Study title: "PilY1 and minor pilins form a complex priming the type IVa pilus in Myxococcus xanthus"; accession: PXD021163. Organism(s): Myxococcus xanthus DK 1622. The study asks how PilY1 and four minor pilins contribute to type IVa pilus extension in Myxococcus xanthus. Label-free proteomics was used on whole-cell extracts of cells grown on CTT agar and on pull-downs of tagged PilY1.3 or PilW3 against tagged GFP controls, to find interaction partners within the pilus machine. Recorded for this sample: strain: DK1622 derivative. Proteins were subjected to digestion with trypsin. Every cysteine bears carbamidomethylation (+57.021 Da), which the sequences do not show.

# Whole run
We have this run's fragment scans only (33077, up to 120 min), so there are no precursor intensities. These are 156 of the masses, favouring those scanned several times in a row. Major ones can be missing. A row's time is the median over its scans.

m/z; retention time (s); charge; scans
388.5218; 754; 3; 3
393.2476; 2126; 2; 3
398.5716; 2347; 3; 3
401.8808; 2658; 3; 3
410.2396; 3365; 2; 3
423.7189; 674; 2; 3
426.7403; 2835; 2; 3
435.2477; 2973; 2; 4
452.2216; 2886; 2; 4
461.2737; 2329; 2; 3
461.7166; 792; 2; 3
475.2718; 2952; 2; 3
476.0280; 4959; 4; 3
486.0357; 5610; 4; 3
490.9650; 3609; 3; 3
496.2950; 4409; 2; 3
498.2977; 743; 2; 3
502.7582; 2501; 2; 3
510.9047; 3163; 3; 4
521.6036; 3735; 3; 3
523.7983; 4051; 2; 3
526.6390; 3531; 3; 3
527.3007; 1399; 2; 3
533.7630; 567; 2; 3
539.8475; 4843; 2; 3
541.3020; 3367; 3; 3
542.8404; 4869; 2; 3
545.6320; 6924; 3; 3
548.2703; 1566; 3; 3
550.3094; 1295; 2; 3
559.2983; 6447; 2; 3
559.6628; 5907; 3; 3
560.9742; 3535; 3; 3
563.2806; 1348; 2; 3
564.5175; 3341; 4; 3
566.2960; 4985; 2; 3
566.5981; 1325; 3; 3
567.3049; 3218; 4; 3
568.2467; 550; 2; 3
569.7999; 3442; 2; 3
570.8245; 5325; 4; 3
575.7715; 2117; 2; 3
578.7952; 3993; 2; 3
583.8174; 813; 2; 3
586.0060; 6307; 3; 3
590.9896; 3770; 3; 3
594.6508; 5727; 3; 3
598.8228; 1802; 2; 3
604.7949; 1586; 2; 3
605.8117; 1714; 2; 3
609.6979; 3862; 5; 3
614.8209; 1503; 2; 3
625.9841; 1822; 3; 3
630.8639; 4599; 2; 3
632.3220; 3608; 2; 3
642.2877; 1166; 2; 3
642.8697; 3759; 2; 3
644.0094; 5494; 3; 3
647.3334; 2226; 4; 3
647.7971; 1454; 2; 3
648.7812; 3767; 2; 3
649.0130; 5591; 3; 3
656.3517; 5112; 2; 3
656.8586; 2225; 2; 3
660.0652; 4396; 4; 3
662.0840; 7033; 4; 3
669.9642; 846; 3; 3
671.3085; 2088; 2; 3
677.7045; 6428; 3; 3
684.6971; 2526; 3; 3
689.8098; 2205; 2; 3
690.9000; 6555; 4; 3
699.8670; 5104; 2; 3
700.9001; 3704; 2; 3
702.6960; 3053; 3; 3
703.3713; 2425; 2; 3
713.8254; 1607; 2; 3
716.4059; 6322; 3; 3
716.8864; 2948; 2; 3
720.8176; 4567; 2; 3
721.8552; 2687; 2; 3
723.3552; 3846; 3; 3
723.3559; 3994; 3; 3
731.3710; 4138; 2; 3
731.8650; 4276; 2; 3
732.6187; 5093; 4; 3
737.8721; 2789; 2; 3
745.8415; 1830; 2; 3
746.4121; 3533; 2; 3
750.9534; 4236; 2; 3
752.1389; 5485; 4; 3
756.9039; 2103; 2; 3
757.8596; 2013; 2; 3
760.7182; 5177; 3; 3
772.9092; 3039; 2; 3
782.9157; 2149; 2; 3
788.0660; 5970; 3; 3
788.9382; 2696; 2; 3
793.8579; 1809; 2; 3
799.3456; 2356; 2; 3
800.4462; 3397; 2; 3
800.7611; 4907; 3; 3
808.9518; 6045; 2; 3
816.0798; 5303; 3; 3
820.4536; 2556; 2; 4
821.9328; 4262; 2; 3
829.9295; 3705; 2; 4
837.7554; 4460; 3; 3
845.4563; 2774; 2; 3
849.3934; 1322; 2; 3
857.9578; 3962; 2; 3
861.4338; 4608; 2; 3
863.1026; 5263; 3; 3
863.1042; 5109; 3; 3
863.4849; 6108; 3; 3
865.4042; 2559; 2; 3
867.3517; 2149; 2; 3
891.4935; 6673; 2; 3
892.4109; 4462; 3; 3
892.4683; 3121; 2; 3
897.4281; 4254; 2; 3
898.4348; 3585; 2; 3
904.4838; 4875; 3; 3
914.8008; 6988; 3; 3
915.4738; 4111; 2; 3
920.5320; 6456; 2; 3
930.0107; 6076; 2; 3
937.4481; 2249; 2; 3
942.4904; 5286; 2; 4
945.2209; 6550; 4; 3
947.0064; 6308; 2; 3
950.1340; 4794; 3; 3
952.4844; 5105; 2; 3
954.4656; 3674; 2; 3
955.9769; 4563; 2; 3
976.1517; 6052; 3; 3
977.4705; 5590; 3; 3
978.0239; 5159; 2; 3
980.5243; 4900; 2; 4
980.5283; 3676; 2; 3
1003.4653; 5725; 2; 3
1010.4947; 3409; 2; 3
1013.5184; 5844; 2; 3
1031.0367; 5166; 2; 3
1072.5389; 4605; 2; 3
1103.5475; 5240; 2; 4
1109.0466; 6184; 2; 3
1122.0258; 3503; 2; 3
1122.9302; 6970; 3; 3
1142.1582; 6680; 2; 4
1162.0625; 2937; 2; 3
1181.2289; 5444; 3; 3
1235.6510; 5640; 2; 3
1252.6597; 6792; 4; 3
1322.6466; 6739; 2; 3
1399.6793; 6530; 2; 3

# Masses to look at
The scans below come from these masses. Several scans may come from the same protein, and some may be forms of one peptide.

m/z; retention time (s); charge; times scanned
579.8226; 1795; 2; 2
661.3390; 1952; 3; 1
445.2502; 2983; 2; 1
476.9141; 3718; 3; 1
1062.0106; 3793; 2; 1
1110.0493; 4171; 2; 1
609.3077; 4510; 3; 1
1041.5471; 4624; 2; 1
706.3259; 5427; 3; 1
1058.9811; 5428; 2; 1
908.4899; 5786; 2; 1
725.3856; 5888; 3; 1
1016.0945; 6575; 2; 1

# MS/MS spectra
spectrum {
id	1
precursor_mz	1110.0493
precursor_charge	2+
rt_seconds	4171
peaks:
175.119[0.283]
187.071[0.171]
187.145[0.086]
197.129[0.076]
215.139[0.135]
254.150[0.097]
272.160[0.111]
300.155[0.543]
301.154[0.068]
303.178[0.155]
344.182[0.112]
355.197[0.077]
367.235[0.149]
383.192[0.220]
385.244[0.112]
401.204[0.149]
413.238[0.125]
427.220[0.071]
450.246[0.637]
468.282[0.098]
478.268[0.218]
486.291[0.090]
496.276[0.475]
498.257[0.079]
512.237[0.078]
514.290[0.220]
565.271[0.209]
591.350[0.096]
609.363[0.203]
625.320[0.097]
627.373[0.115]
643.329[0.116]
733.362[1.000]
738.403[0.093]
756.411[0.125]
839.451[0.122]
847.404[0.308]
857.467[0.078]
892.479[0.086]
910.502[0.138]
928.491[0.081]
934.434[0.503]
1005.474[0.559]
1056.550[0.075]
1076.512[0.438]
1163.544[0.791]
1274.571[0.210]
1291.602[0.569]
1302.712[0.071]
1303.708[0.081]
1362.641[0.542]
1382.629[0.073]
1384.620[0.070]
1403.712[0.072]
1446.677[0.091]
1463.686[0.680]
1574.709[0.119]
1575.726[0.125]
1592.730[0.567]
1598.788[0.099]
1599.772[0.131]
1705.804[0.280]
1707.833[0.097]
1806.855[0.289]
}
Annotation:
y1: 175.119
b2: 187.071
internal-IT-CO: 187.145
internal-IT-H2O: 197.129
internal-IT: 215.139
a3: 272.160
b3: 300.155
y2: 303.178
internal-TLE: 344.182
a4: 385.244
b4: 413.238
y3: 450.246
a5: 486.291
b5-H2O: 496.276
b5: 514.290
y4: 565.271
b6-H2O: 609.363
b6: 627.373
y6: 733.362
b7-H2O: 738.403
b7: 756.411
b8-H2O: 839.451
y7: 847.404
b8: 857.467
b9: 928.491
y8: 934.434
y9: 1005.474
b10: 1056.550
y10: 1076.512
y11: 1163.544
y12-NH3: 1274.571
y12: 1291.602
y13: 1362.641
y14: 1463.686
y15-H2O: 1574.709
y15: 1592.730
y16: 1705.804
y17: 1806.855
Best match: EGLITLETAQSAASNPADFQR - 50%; or EGIITLETAQSAASNPADFQR - 50%
Mass alone cannot separate the I and L versions.

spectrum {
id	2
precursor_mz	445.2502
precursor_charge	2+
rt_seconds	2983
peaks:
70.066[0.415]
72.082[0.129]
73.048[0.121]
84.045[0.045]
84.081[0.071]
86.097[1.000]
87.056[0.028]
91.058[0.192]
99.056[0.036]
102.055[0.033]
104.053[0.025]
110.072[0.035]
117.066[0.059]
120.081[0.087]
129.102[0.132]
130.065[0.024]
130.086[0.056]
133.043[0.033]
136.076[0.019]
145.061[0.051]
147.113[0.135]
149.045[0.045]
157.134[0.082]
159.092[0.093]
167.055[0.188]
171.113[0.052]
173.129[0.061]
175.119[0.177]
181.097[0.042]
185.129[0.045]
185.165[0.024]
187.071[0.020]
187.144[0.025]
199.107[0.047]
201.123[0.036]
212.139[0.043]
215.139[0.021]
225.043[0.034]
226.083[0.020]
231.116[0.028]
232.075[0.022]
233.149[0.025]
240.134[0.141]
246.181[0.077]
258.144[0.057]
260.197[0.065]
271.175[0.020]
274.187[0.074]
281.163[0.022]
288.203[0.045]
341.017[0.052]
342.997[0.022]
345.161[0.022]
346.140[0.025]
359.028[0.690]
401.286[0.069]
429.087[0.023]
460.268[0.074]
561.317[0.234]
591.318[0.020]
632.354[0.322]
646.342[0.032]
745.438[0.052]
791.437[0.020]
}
Annotation:
imm(L/I): 86.097
a2: 117.066
imm(C(cam)): 133.043
b2: 145.061
y1: 175.119
b3-H2O: 240.134
b3: 258.144
y2-NH3: 271.175
y4²⁺: 281.163
y2: 288.203
internal-LAC: 345.161
y3: 401.286
y4: 561.317
y5: 632.354
y6: 745.438
Best match: GSLACILR - 99%

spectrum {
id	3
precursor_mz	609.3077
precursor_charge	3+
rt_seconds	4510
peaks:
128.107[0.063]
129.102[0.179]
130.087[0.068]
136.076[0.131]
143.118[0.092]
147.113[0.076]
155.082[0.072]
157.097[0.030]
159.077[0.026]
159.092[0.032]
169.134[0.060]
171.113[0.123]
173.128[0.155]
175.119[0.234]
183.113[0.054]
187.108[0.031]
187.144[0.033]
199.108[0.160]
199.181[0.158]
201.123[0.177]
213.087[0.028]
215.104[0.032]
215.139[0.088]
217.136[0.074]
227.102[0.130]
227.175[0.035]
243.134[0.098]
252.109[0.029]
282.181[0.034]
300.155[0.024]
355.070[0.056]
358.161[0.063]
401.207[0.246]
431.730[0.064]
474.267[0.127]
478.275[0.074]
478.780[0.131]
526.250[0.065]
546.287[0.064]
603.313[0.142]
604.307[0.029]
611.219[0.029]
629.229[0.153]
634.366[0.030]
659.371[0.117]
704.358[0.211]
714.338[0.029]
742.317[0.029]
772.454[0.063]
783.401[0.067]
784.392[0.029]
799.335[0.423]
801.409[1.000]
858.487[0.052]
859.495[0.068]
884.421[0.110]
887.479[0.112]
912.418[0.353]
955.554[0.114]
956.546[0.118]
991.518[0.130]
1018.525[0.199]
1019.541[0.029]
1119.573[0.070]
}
Annotation:
internal-IG-CO: 143.118
internal-IG: 171.113
y1: 175.119
internal-PT: 199.108
internal-LI-CO: 199.181
internal-IE-CO: 215.139
internal-LI: 227.175
internal-IE: 243.134
b2: 252.109
internal-EGI: 300.155
y7²⁺: 401.207
y4: 474.267
y5: 603.313
b5-H2O: 611.219
b5: 629.229
y6: 704.358
b6: 742.317
y7-H2O: 783.401
y7-NH3: 784.392
b7: 799.335
y7: 801.409
a8: 884.421
b8: 912.418
Best match: HNDFDIGLIPTEGIER - 99%

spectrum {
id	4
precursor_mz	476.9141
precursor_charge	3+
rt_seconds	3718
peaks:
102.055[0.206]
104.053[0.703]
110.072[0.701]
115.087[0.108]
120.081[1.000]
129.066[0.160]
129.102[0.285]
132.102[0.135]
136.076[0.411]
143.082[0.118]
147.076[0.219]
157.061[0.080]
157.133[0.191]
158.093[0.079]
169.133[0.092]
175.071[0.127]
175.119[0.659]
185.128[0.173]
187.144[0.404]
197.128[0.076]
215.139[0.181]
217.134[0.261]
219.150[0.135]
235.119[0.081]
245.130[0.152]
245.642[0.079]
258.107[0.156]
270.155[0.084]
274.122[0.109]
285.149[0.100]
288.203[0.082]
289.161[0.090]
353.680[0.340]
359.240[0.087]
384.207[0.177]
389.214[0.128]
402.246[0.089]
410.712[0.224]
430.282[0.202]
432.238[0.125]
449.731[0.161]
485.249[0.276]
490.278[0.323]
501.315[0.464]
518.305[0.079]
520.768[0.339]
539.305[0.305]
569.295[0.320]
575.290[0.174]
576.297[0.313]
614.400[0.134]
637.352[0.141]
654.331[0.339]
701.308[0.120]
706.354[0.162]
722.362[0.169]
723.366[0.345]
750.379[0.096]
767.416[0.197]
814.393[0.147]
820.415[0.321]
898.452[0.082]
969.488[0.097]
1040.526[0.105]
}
Annotation:
imm(M): 104.053
imm(H): 110.072
a2: 147.076
b2-H2O: 157.061
y1-NH3: 158.093
b2: 175.071
y1: 175.119
b3-H2O: 258.107
y4²⁺: 270.155
internal-AAM: 274.122
y2: 289.161
y6²⁺: 384.207
y3: 402.246
y7²⁺: 449.731
y8²⁺: 485.249
y9²⁺: 520.768
y4: 539.305
y5: 654.331
y6-NH3: 750.379
y6: 767.416
y7: 898.452
y8: 969.488
y9: 1040.526
Best match: SSTLAAMIDHINR - 99%

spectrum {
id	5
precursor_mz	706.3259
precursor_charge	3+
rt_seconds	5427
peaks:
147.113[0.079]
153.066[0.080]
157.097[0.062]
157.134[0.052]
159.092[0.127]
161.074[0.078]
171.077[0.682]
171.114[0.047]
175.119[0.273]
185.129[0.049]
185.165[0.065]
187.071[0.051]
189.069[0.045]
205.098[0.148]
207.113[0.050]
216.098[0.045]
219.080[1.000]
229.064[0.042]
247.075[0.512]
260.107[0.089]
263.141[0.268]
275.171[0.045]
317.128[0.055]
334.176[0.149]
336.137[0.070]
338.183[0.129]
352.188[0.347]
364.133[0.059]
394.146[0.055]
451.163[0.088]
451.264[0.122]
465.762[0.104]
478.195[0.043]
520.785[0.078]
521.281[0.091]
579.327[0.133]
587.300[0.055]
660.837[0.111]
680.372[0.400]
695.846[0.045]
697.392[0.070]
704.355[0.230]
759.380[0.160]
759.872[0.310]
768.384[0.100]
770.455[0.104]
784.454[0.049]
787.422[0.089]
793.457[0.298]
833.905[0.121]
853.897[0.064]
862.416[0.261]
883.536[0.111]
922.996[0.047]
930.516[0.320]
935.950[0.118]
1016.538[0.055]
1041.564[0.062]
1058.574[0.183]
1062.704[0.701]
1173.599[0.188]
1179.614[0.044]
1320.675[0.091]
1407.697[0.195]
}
Annotation:
internal-GM-CO: 161.074
y1: 175.119
internal-GM: 189.069
internal-FG: 205.098
internal-QS: 216.098
a2: 219.080
b2-H2O: 229.064
b2: 247.075
internal-MQ: 260.107
internal-GMQ: 317.128
internal-MFG: 336.137
y2: 338.183
b3: 394.146
b4: 451.163
y3: 451.264
y7²⁺: 465.762
internal-QSFD: 478.195
y8-H2O²⁺: 520.785
y8-NH3²⁺: 521.281
y4: 579.327
y9²⁺: 587.300
y10²⁺: 660.837
y5: 680.372
y11-NH3²⁺: 695.846
y11²⁺: 704.355
y12-H2O²⁺: 759.380
y12-NH3²⁺: 759.872
y12²⁺: 768.384
y6: 793.457
y13²⁺: 833.905
y14-NH3²⁺: 853.897
y14²⁺: 862.416
y7: 930.516
y15²⁺: 935.950
y8: 1058.574
y9: 1173.599
y10: 1320.675
y11: 1407.697
Best match: DMFGMQSFDQHLTQLYR - 99%

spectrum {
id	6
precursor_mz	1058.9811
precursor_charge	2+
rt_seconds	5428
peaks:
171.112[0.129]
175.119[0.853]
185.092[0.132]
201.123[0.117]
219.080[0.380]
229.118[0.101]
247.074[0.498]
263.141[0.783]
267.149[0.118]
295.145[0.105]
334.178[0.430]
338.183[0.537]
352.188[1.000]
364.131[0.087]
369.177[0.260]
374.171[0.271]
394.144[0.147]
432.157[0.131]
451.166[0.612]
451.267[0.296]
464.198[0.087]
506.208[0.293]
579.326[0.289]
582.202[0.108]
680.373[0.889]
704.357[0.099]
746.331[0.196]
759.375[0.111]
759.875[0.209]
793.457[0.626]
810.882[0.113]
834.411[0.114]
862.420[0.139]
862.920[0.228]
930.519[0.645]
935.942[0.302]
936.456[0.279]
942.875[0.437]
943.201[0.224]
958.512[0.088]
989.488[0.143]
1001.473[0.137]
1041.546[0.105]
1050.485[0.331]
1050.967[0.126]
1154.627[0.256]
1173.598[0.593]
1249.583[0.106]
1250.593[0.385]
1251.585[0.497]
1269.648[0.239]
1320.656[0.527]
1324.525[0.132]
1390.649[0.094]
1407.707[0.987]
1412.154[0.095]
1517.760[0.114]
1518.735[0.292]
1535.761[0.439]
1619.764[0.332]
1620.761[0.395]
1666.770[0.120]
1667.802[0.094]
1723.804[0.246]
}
The same neutral mass as scan 5, in a different charge state and at about the same time. The peaks in common include scan 5's y6, y7, y9, y10, y11, y11²⁺, y14²⁺ and y15²⁺.
Annotation:
y1: 175.119
a2: 219.080
b2: 247.074
y2: 338.183
b3: 394.144
b4: 451.166
y3: 451.267
internal-FGMQ: 464.198
y4: 579.326
b5: 582.202
y5: 680.373
y11²⁺: 704.357
y12-H2O²⁺: 759.375
y12-NH3²⁺: 759.875
y6: 793.457
y14²⁺: 862.420
y14²⁺ iso1: 862.920
y7: 930.519
y15²⁺: 935.942
y16²⁺: 1001.473
y8-NH3: 1041.546
p-NH3²⁺: 1050.485
y9: 1173.598
y10: 1320.656
b11: 1324.525
y11: 1407.707
y12-H2O: 1517.760
y12-NH3: 1518.735
y12: 1535.761
y14: 1723.804
Best match: DMFGMQSFDQHLTQLYR - 99%

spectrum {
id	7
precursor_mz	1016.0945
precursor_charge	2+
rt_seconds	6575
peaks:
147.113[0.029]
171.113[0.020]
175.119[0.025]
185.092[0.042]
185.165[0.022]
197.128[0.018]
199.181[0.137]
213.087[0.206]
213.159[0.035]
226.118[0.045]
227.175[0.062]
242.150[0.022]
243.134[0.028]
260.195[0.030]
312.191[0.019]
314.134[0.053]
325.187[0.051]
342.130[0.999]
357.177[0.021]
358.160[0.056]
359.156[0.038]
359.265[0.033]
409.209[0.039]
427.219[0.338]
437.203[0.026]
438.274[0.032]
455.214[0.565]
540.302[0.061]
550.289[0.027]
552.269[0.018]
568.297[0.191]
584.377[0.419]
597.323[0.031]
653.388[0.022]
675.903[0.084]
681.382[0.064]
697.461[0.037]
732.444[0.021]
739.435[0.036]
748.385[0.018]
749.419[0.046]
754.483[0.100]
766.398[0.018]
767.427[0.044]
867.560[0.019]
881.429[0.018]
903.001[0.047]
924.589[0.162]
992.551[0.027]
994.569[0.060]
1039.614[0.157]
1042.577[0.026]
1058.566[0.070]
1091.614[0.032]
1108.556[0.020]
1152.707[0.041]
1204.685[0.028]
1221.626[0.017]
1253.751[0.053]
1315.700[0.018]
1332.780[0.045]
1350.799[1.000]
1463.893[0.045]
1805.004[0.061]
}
Annotation:
y1: 147.113
internal-GL: 171.113
internal-PD-CO: 185.092
internal-VL-CO: 185.165
a2: 199.181
internal-PD: 213.087
internal-VL: 213.159
internal-PQ: 226.118
b2: 227.175
internal-EI: 243.134
y2: 260.195
internal-IPT: 312.191
internal-PQV: 325.187
internal-PDE: 342.130
internal-DEI: 358.160
y3: 359.265
internal-PTID: 427.219
internal-LPQV: 438.274
internal-IPDE: 455.214
a5: 540.302
b5-H2O: 550.289
internal-PDEIP: 552.269
b5: 568.297
y5: 584.377
internal-PTIDGL: 597.323
a6: 653.388
y13²⁺: 675.903
b6: 681.382
y6: 697.461
y14²⁺: 732.444
y7: 754.483
y8: 867.560
y17²⁺: 903.001
y9: 924.589
y10: 1039.614
y11: 1152.707
y12: 1253.751
y13-H2O: 1332.780
y13: 1350.799
y14: 1463.893
y17: 1805.004
Best match: IIPDEIPTIDGLGLPQVLK - 99%

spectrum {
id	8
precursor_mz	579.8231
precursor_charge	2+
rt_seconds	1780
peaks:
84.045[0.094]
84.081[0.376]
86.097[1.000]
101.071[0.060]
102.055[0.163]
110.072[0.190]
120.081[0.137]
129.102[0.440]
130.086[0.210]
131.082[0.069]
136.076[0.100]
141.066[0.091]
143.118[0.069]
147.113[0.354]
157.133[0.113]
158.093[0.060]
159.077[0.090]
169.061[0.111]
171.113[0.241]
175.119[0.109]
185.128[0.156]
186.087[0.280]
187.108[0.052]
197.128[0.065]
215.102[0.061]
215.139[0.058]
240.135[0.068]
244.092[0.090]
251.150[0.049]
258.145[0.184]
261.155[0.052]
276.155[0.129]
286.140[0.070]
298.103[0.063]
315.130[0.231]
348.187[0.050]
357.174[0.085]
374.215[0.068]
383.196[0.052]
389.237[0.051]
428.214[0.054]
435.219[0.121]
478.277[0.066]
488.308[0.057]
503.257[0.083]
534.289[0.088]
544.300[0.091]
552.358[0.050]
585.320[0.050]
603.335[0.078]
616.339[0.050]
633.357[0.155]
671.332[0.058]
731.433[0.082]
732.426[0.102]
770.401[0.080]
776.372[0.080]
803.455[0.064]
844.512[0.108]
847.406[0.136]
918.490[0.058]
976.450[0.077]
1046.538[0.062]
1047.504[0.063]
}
Annotation:
imm(E-H2O): 84.045
imm(K-NH3): 84.081
imm(L/I): 86.097
imm(E): 102.055
y1-H2O: 129.102
y1-NH3: 130.086
y1: 147.113
a2: 158.093
b2-NH3: 169.061
b2: 186.087
internal-DV-CO: 187.108
internal-DV: 215.102
internal-NE: 244.092
y2-H2O: 258.145
y2: 276.155
b3-NH3: 298.103
b3: 315.130
y3: 389.237
b4: 428.214
y8-H2O²⁺: 478.277
y4: 488.308
y9²⁺: 544.300
y5-H2O: 585.320
y5: 603.335
b6: 671.332
y6: 731.433
b7: 770.401
y7: 844.512
Best match: ANELKDVIEK - 99%
Looks chimeric with: LGADAVVVSSNK, charge 2, m/z 580.32; its peaks: b2 171.113, y2 261.155, y3 348.187, b4 357.174, y4 435.219, y5 534.289, y6 633.357, y7 732.426, y9 918.490

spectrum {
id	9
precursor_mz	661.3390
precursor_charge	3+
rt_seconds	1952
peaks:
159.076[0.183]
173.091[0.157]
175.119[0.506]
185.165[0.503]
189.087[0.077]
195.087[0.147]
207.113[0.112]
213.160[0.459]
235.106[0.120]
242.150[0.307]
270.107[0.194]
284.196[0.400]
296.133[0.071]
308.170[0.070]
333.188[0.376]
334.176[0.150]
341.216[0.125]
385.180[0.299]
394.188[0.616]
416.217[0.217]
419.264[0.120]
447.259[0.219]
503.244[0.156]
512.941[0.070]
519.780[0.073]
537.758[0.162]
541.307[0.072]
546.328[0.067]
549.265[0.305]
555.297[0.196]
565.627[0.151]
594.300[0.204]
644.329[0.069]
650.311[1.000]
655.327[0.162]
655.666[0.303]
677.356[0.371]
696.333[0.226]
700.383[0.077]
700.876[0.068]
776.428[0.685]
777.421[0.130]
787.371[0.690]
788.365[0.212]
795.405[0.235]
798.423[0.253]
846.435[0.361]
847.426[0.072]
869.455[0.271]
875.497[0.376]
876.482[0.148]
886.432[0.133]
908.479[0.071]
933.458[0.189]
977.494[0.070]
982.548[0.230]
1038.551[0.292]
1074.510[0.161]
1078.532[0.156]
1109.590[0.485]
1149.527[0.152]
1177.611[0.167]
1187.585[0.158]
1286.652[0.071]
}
Annotation:
b2: 159.076
y1: 175.119
internal-LV-CO: 185.165
internal-ST: 189.087
internal-GH: 195.087
internal-LV: 213.160
b3-H2O: 270.107
internal-TGH: 296.133
internal-GHL: 308.170
y3: 333.188
y7-H2O²⁺: 385.180
y7²⁺: 394.188
y10²⁺: 537.758
y5: 549.265
y11²⁺: 594.300
y6: 650.311
p-H2O³⁺: 655.327
p-NH3³⁺: 655.666
b7: 696.333
y13²⁺: 700.383
y7: 787.371
b8: 795.405
y8: 886.432
b9: 908.479
b10-H2O: 977.494
y10: 1074.510
b11-H2O: 1078.532
b12-H2O: 1177.611
y11: 1187.585
y12: 1286.652
Best match: ASETGHLVLSTVHTTDASR - 99%
Looks chimeric with: AAVVLAHGLSQTR, charge 2, m/z 661.88; its peaks: b3 242.150, b4 341.216, y7 798.423, y8 869.455, y9 982.548

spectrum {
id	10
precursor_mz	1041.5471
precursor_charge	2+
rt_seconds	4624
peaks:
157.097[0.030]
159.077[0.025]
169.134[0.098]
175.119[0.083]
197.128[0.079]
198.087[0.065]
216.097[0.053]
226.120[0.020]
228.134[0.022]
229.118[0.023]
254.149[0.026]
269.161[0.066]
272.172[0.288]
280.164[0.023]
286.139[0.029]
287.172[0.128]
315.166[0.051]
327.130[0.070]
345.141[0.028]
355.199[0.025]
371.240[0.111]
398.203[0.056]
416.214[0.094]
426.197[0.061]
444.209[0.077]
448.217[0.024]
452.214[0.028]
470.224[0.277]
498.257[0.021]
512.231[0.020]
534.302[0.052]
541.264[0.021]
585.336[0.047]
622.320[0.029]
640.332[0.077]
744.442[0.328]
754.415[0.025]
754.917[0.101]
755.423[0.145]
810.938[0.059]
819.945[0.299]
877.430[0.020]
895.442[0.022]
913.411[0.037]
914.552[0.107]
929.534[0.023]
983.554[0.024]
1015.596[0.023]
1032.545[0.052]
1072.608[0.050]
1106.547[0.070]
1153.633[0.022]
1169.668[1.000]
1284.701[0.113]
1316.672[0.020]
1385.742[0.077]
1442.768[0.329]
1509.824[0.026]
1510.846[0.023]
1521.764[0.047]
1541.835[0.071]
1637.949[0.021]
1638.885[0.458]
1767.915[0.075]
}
Annotation:
internal-GV: 157.097
b2: 159.077
internal-PV-CO: 169.134
y1: 175.119
internal-PV: 197.128
b3-H2O: 198.087
b3: 216.097
internal-VE: 229.118
internal-PVG: 254.149
y2: 272.172
internal-GVE: 286.139
a4: 287.172
b4: 315.166
internal-PVGT: 355.199
y3: 371.240
a5: 416.214
b5-H2O: 426.197
b5: 444.209
internal-PVGTD: 470.224
y4: 534.302
b6: 541.264
y11²⁺: 585.336
b7-H2O: 622.320
b7: 640.332
y6: 744.442
y16-H2O²⁺: 810.938
y16²⁺: 819.945
y8: 914.552
y9: 1015.596
p-H2O²⁺: 1032.545
y10: 1072.608
y11: 1169.668
y12: 1284.701
y13: 1385.742
y14: 1442.768
y15: 1541.835
y16: 1638.885
y17: 1767.915
Best match: GTGVEPVGTDPGTGLPLYVPR - 99%

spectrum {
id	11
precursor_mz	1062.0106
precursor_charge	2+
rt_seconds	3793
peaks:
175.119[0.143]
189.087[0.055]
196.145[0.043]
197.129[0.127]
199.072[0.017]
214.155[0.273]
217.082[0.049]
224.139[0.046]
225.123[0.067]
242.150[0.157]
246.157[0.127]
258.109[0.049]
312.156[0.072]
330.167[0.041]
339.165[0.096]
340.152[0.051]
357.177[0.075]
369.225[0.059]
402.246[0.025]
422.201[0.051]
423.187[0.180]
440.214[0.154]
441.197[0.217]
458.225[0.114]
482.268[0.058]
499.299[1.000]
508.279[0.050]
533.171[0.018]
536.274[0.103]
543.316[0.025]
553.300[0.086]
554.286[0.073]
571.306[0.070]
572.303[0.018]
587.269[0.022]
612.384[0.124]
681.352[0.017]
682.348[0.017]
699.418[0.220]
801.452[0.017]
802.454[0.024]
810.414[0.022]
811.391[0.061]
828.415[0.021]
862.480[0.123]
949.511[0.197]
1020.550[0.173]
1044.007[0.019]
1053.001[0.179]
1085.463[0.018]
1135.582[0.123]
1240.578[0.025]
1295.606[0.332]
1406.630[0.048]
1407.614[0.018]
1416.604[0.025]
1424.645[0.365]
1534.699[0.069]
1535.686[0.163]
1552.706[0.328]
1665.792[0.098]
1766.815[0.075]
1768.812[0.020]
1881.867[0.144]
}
Annotation:
y1: 175.119
internal-DT-CO: 189.087
internal-DT-H2O: 199.072
a2: 214.155
internal-DT: 217.082
b2-H2O: 224.139
b2-NH3: 225.123
b2: 242.150
y2: 246.157
internal-QE: 258.109
internal-IDT-H2O: 312.156
internal-IDT: 330.167
b3-H2O: 339.165
b3-NH3: 340.152
b3: 357.177
y4: 402.246
b4-H2O: 440.214
b4-NH3: 441.197
b4: 458.225
y5-NH3: 482.268
y5: 499.299
internal-QECD: 533.171
a5: 543.316
b5-H2O: 553.300
b5-NH3: 554.286
b5: 571.306
y6: 612.384
b6-H2O: 681.352
b6-NH3: 682.348
y7: 699.418
b7-NH3: 811.391
b7: 828.415
y8: 862.480
y9: 949.511
y10: 1020.550
p-H2O²⁺: 1053.001
b9-H2O: 1085.463
y11: 1135.582
y12: 1295.606
y13-H2O: 1406.630
y13-NH3: 1407.614
y13: 1424.645
y14-H2O: 1534.699
y14-NH3: 1535.686
y14: 1552.706
y15: 1665.792
y17: 1881.867
Best match: QIDTLQECDASYSLPGVAR - 99%

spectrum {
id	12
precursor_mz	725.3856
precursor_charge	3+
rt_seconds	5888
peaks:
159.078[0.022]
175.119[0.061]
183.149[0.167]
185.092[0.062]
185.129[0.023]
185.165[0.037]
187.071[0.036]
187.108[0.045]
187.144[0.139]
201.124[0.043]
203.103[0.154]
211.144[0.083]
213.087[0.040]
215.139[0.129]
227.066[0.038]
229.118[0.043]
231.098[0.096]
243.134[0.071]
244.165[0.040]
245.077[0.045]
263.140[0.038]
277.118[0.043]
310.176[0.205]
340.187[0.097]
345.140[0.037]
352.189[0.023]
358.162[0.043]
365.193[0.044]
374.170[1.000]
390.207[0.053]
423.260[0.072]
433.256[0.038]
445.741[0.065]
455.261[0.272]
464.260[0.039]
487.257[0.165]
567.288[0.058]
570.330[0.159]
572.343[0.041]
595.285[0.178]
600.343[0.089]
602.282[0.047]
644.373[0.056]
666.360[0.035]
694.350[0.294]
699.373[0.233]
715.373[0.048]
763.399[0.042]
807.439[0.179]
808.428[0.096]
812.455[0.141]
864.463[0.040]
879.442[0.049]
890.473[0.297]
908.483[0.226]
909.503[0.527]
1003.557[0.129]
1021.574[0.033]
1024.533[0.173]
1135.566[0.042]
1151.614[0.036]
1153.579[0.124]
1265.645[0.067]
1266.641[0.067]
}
Annotation:
internal-PI-CO: 183.149
internal-LT-CO: 187.144
a2: 203.103
internal-PI: 211.144
b2-H2O: 213.087
internal-LT: 215.139
internal-ED-H2O: 227.066
b2: 231.098
internal-IE: 243.134
internal-ED: 245.077
internal-EF: 277.118
y2: 310.176
internal-PIE: 340.187
b3: 345.140
internal-IED: 358.162
internal-NLH: 365.193
y3: 423.260
b8-H2O²⁺: 445.741
y7²⁺: 455.261
internal-NLHV: 464.260
internal-PIEF: 487.257
a5: 567.288
y4: 570.330
b5: 595.285
internal-PIEFI: 600.343
a6: 666.360
b6: 694.350
y5: 699.373
internal-PIEFIY: 763.399
b7: 807.439
y6: 812.455
b8-H2O: 890.473
b8: 908.483
y7: 909.503
b9-H2O: 1003.557
b9: 1021.574
y8: 1024.533
y9-H2O: 1135.566
y9: 1153.579
b11: 1265.645
b11 iso1: 1266.641
Best match: TENLHVLTIEDPIEFIYK - 99%

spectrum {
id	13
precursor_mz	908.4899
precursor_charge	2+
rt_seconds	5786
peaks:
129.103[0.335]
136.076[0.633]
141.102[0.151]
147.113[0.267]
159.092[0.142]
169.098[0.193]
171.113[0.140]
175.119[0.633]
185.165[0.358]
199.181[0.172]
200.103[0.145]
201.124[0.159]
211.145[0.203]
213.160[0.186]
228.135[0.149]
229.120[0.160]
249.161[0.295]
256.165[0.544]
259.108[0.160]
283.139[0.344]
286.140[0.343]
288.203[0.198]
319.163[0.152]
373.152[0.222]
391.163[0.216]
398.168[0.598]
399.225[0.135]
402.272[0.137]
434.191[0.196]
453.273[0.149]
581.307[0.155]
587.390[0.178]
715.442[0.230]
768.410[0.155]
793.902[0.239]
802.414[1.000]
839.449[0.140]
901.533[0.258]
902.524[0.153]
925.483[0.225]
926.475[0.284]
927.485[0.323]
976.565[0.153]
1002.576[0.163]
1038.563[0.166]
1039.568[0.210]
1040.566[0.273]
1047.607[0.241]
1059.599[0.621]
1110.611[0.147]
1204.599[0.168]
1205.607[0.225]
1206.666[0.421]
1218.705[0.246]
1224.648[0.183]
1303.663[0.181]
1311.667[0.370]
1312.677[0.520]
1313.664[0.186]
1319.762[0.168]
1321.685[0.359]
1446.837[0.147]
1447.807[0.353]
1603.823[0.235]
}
Annotation:
imm(W): 159.092
y1: 175.119
a2: 185.165
b2: 213.160
internal-PGQ: 283.139
y2: 288.203
internal-QDF: 391.163
internal-PGQD: 398.168
y5: 587.390
y6: 715.442
y14-NH3²⁺: 793.902
y14²⁺: 802.414
y7: 901.533
y8: 1002.576
y9: 1059.599
y10: 1206.666
y11: 1321.685
y14: 1603.823
Best match: LVPGQDFGTWQSLVLR - 99%

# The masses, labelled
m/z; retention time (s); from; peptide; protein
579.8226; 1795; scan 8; ANELKDVIEK; Type IV pilus twitching motility protein PilT (A0A7Y4IK56)
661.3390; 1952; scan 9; ASETGHLVLSTVHTTDASR; Type IV pilus twitching motility protein PilT (A0A7Y4IK56)
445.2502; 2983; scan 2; GSLACILR; Type IV pilus twitching motility protein PilT (A0A7Y4IK56)
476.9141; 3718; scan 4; SSTLAAMIDHINR; Type IV pilus twitching motility protein PilT (A0A7Y4IK56)
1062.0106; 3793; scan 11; QIDTLQECDASYSLPGVAR; Type IV pilus twitching motility protein PilT (A0A7Y4IK56)
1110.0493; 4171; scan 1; EGLITLETAQSAASNPADFQR (I or L uncertain); Type IV pilus twitching motility protein PilT (A0A7Y4IK56)
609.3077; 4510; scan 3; HNDFDIGLIPTEGIER; TonB-dependent receptor (Q1CX48)
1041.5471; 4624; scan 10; GTGVEPVGTDPGTGLPLYVPR; TonB-dependent receptor (Q1CX48)
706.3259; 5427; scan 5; DMFGMQSFDQHLTQLYR; Type IV pilus twitching motility protein PilT (A0A7Y4IK56)
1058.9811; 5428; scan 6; DMFGMQSFDQHLTQLYR; Type IV pilus twitching motility protein PilT (A0A7Y4IK56)
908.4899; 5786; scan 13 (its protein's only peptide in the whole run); LVPGQDFGTWQSLVLR; Cytochrome P450 family protein (Q1CW12) (rests on one peptide)
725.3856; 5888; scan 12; TENLHVLTIEDPIEFIYK; Type IV pilus twitching motility protein PilT (A0A7Y4IK56)
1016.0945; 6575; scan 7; IIPDEIPTIDGLGLPQVLK; Type IV pilus twitching motility protein PilT (A0A7Y4IK56)

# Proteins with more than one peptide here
- Scans 1, 2, 4, 5, 6, 7, 8, 9, 11 and 12: 9 peptides of Type IV pilus twitching motility protein PilT (HNV28_21175, A0A7Y4IK56). These scans cover residues 72-90, 100-126, 147-177, 227-245, 309-318 and 321-358 of its 363 residues.
- Scans 3 and 10: 2 peptides of TonB-dependent receptor (MXAN_6911, Q1CX48). These scans cover residues 124-139 and 508-528 of its 664 residues.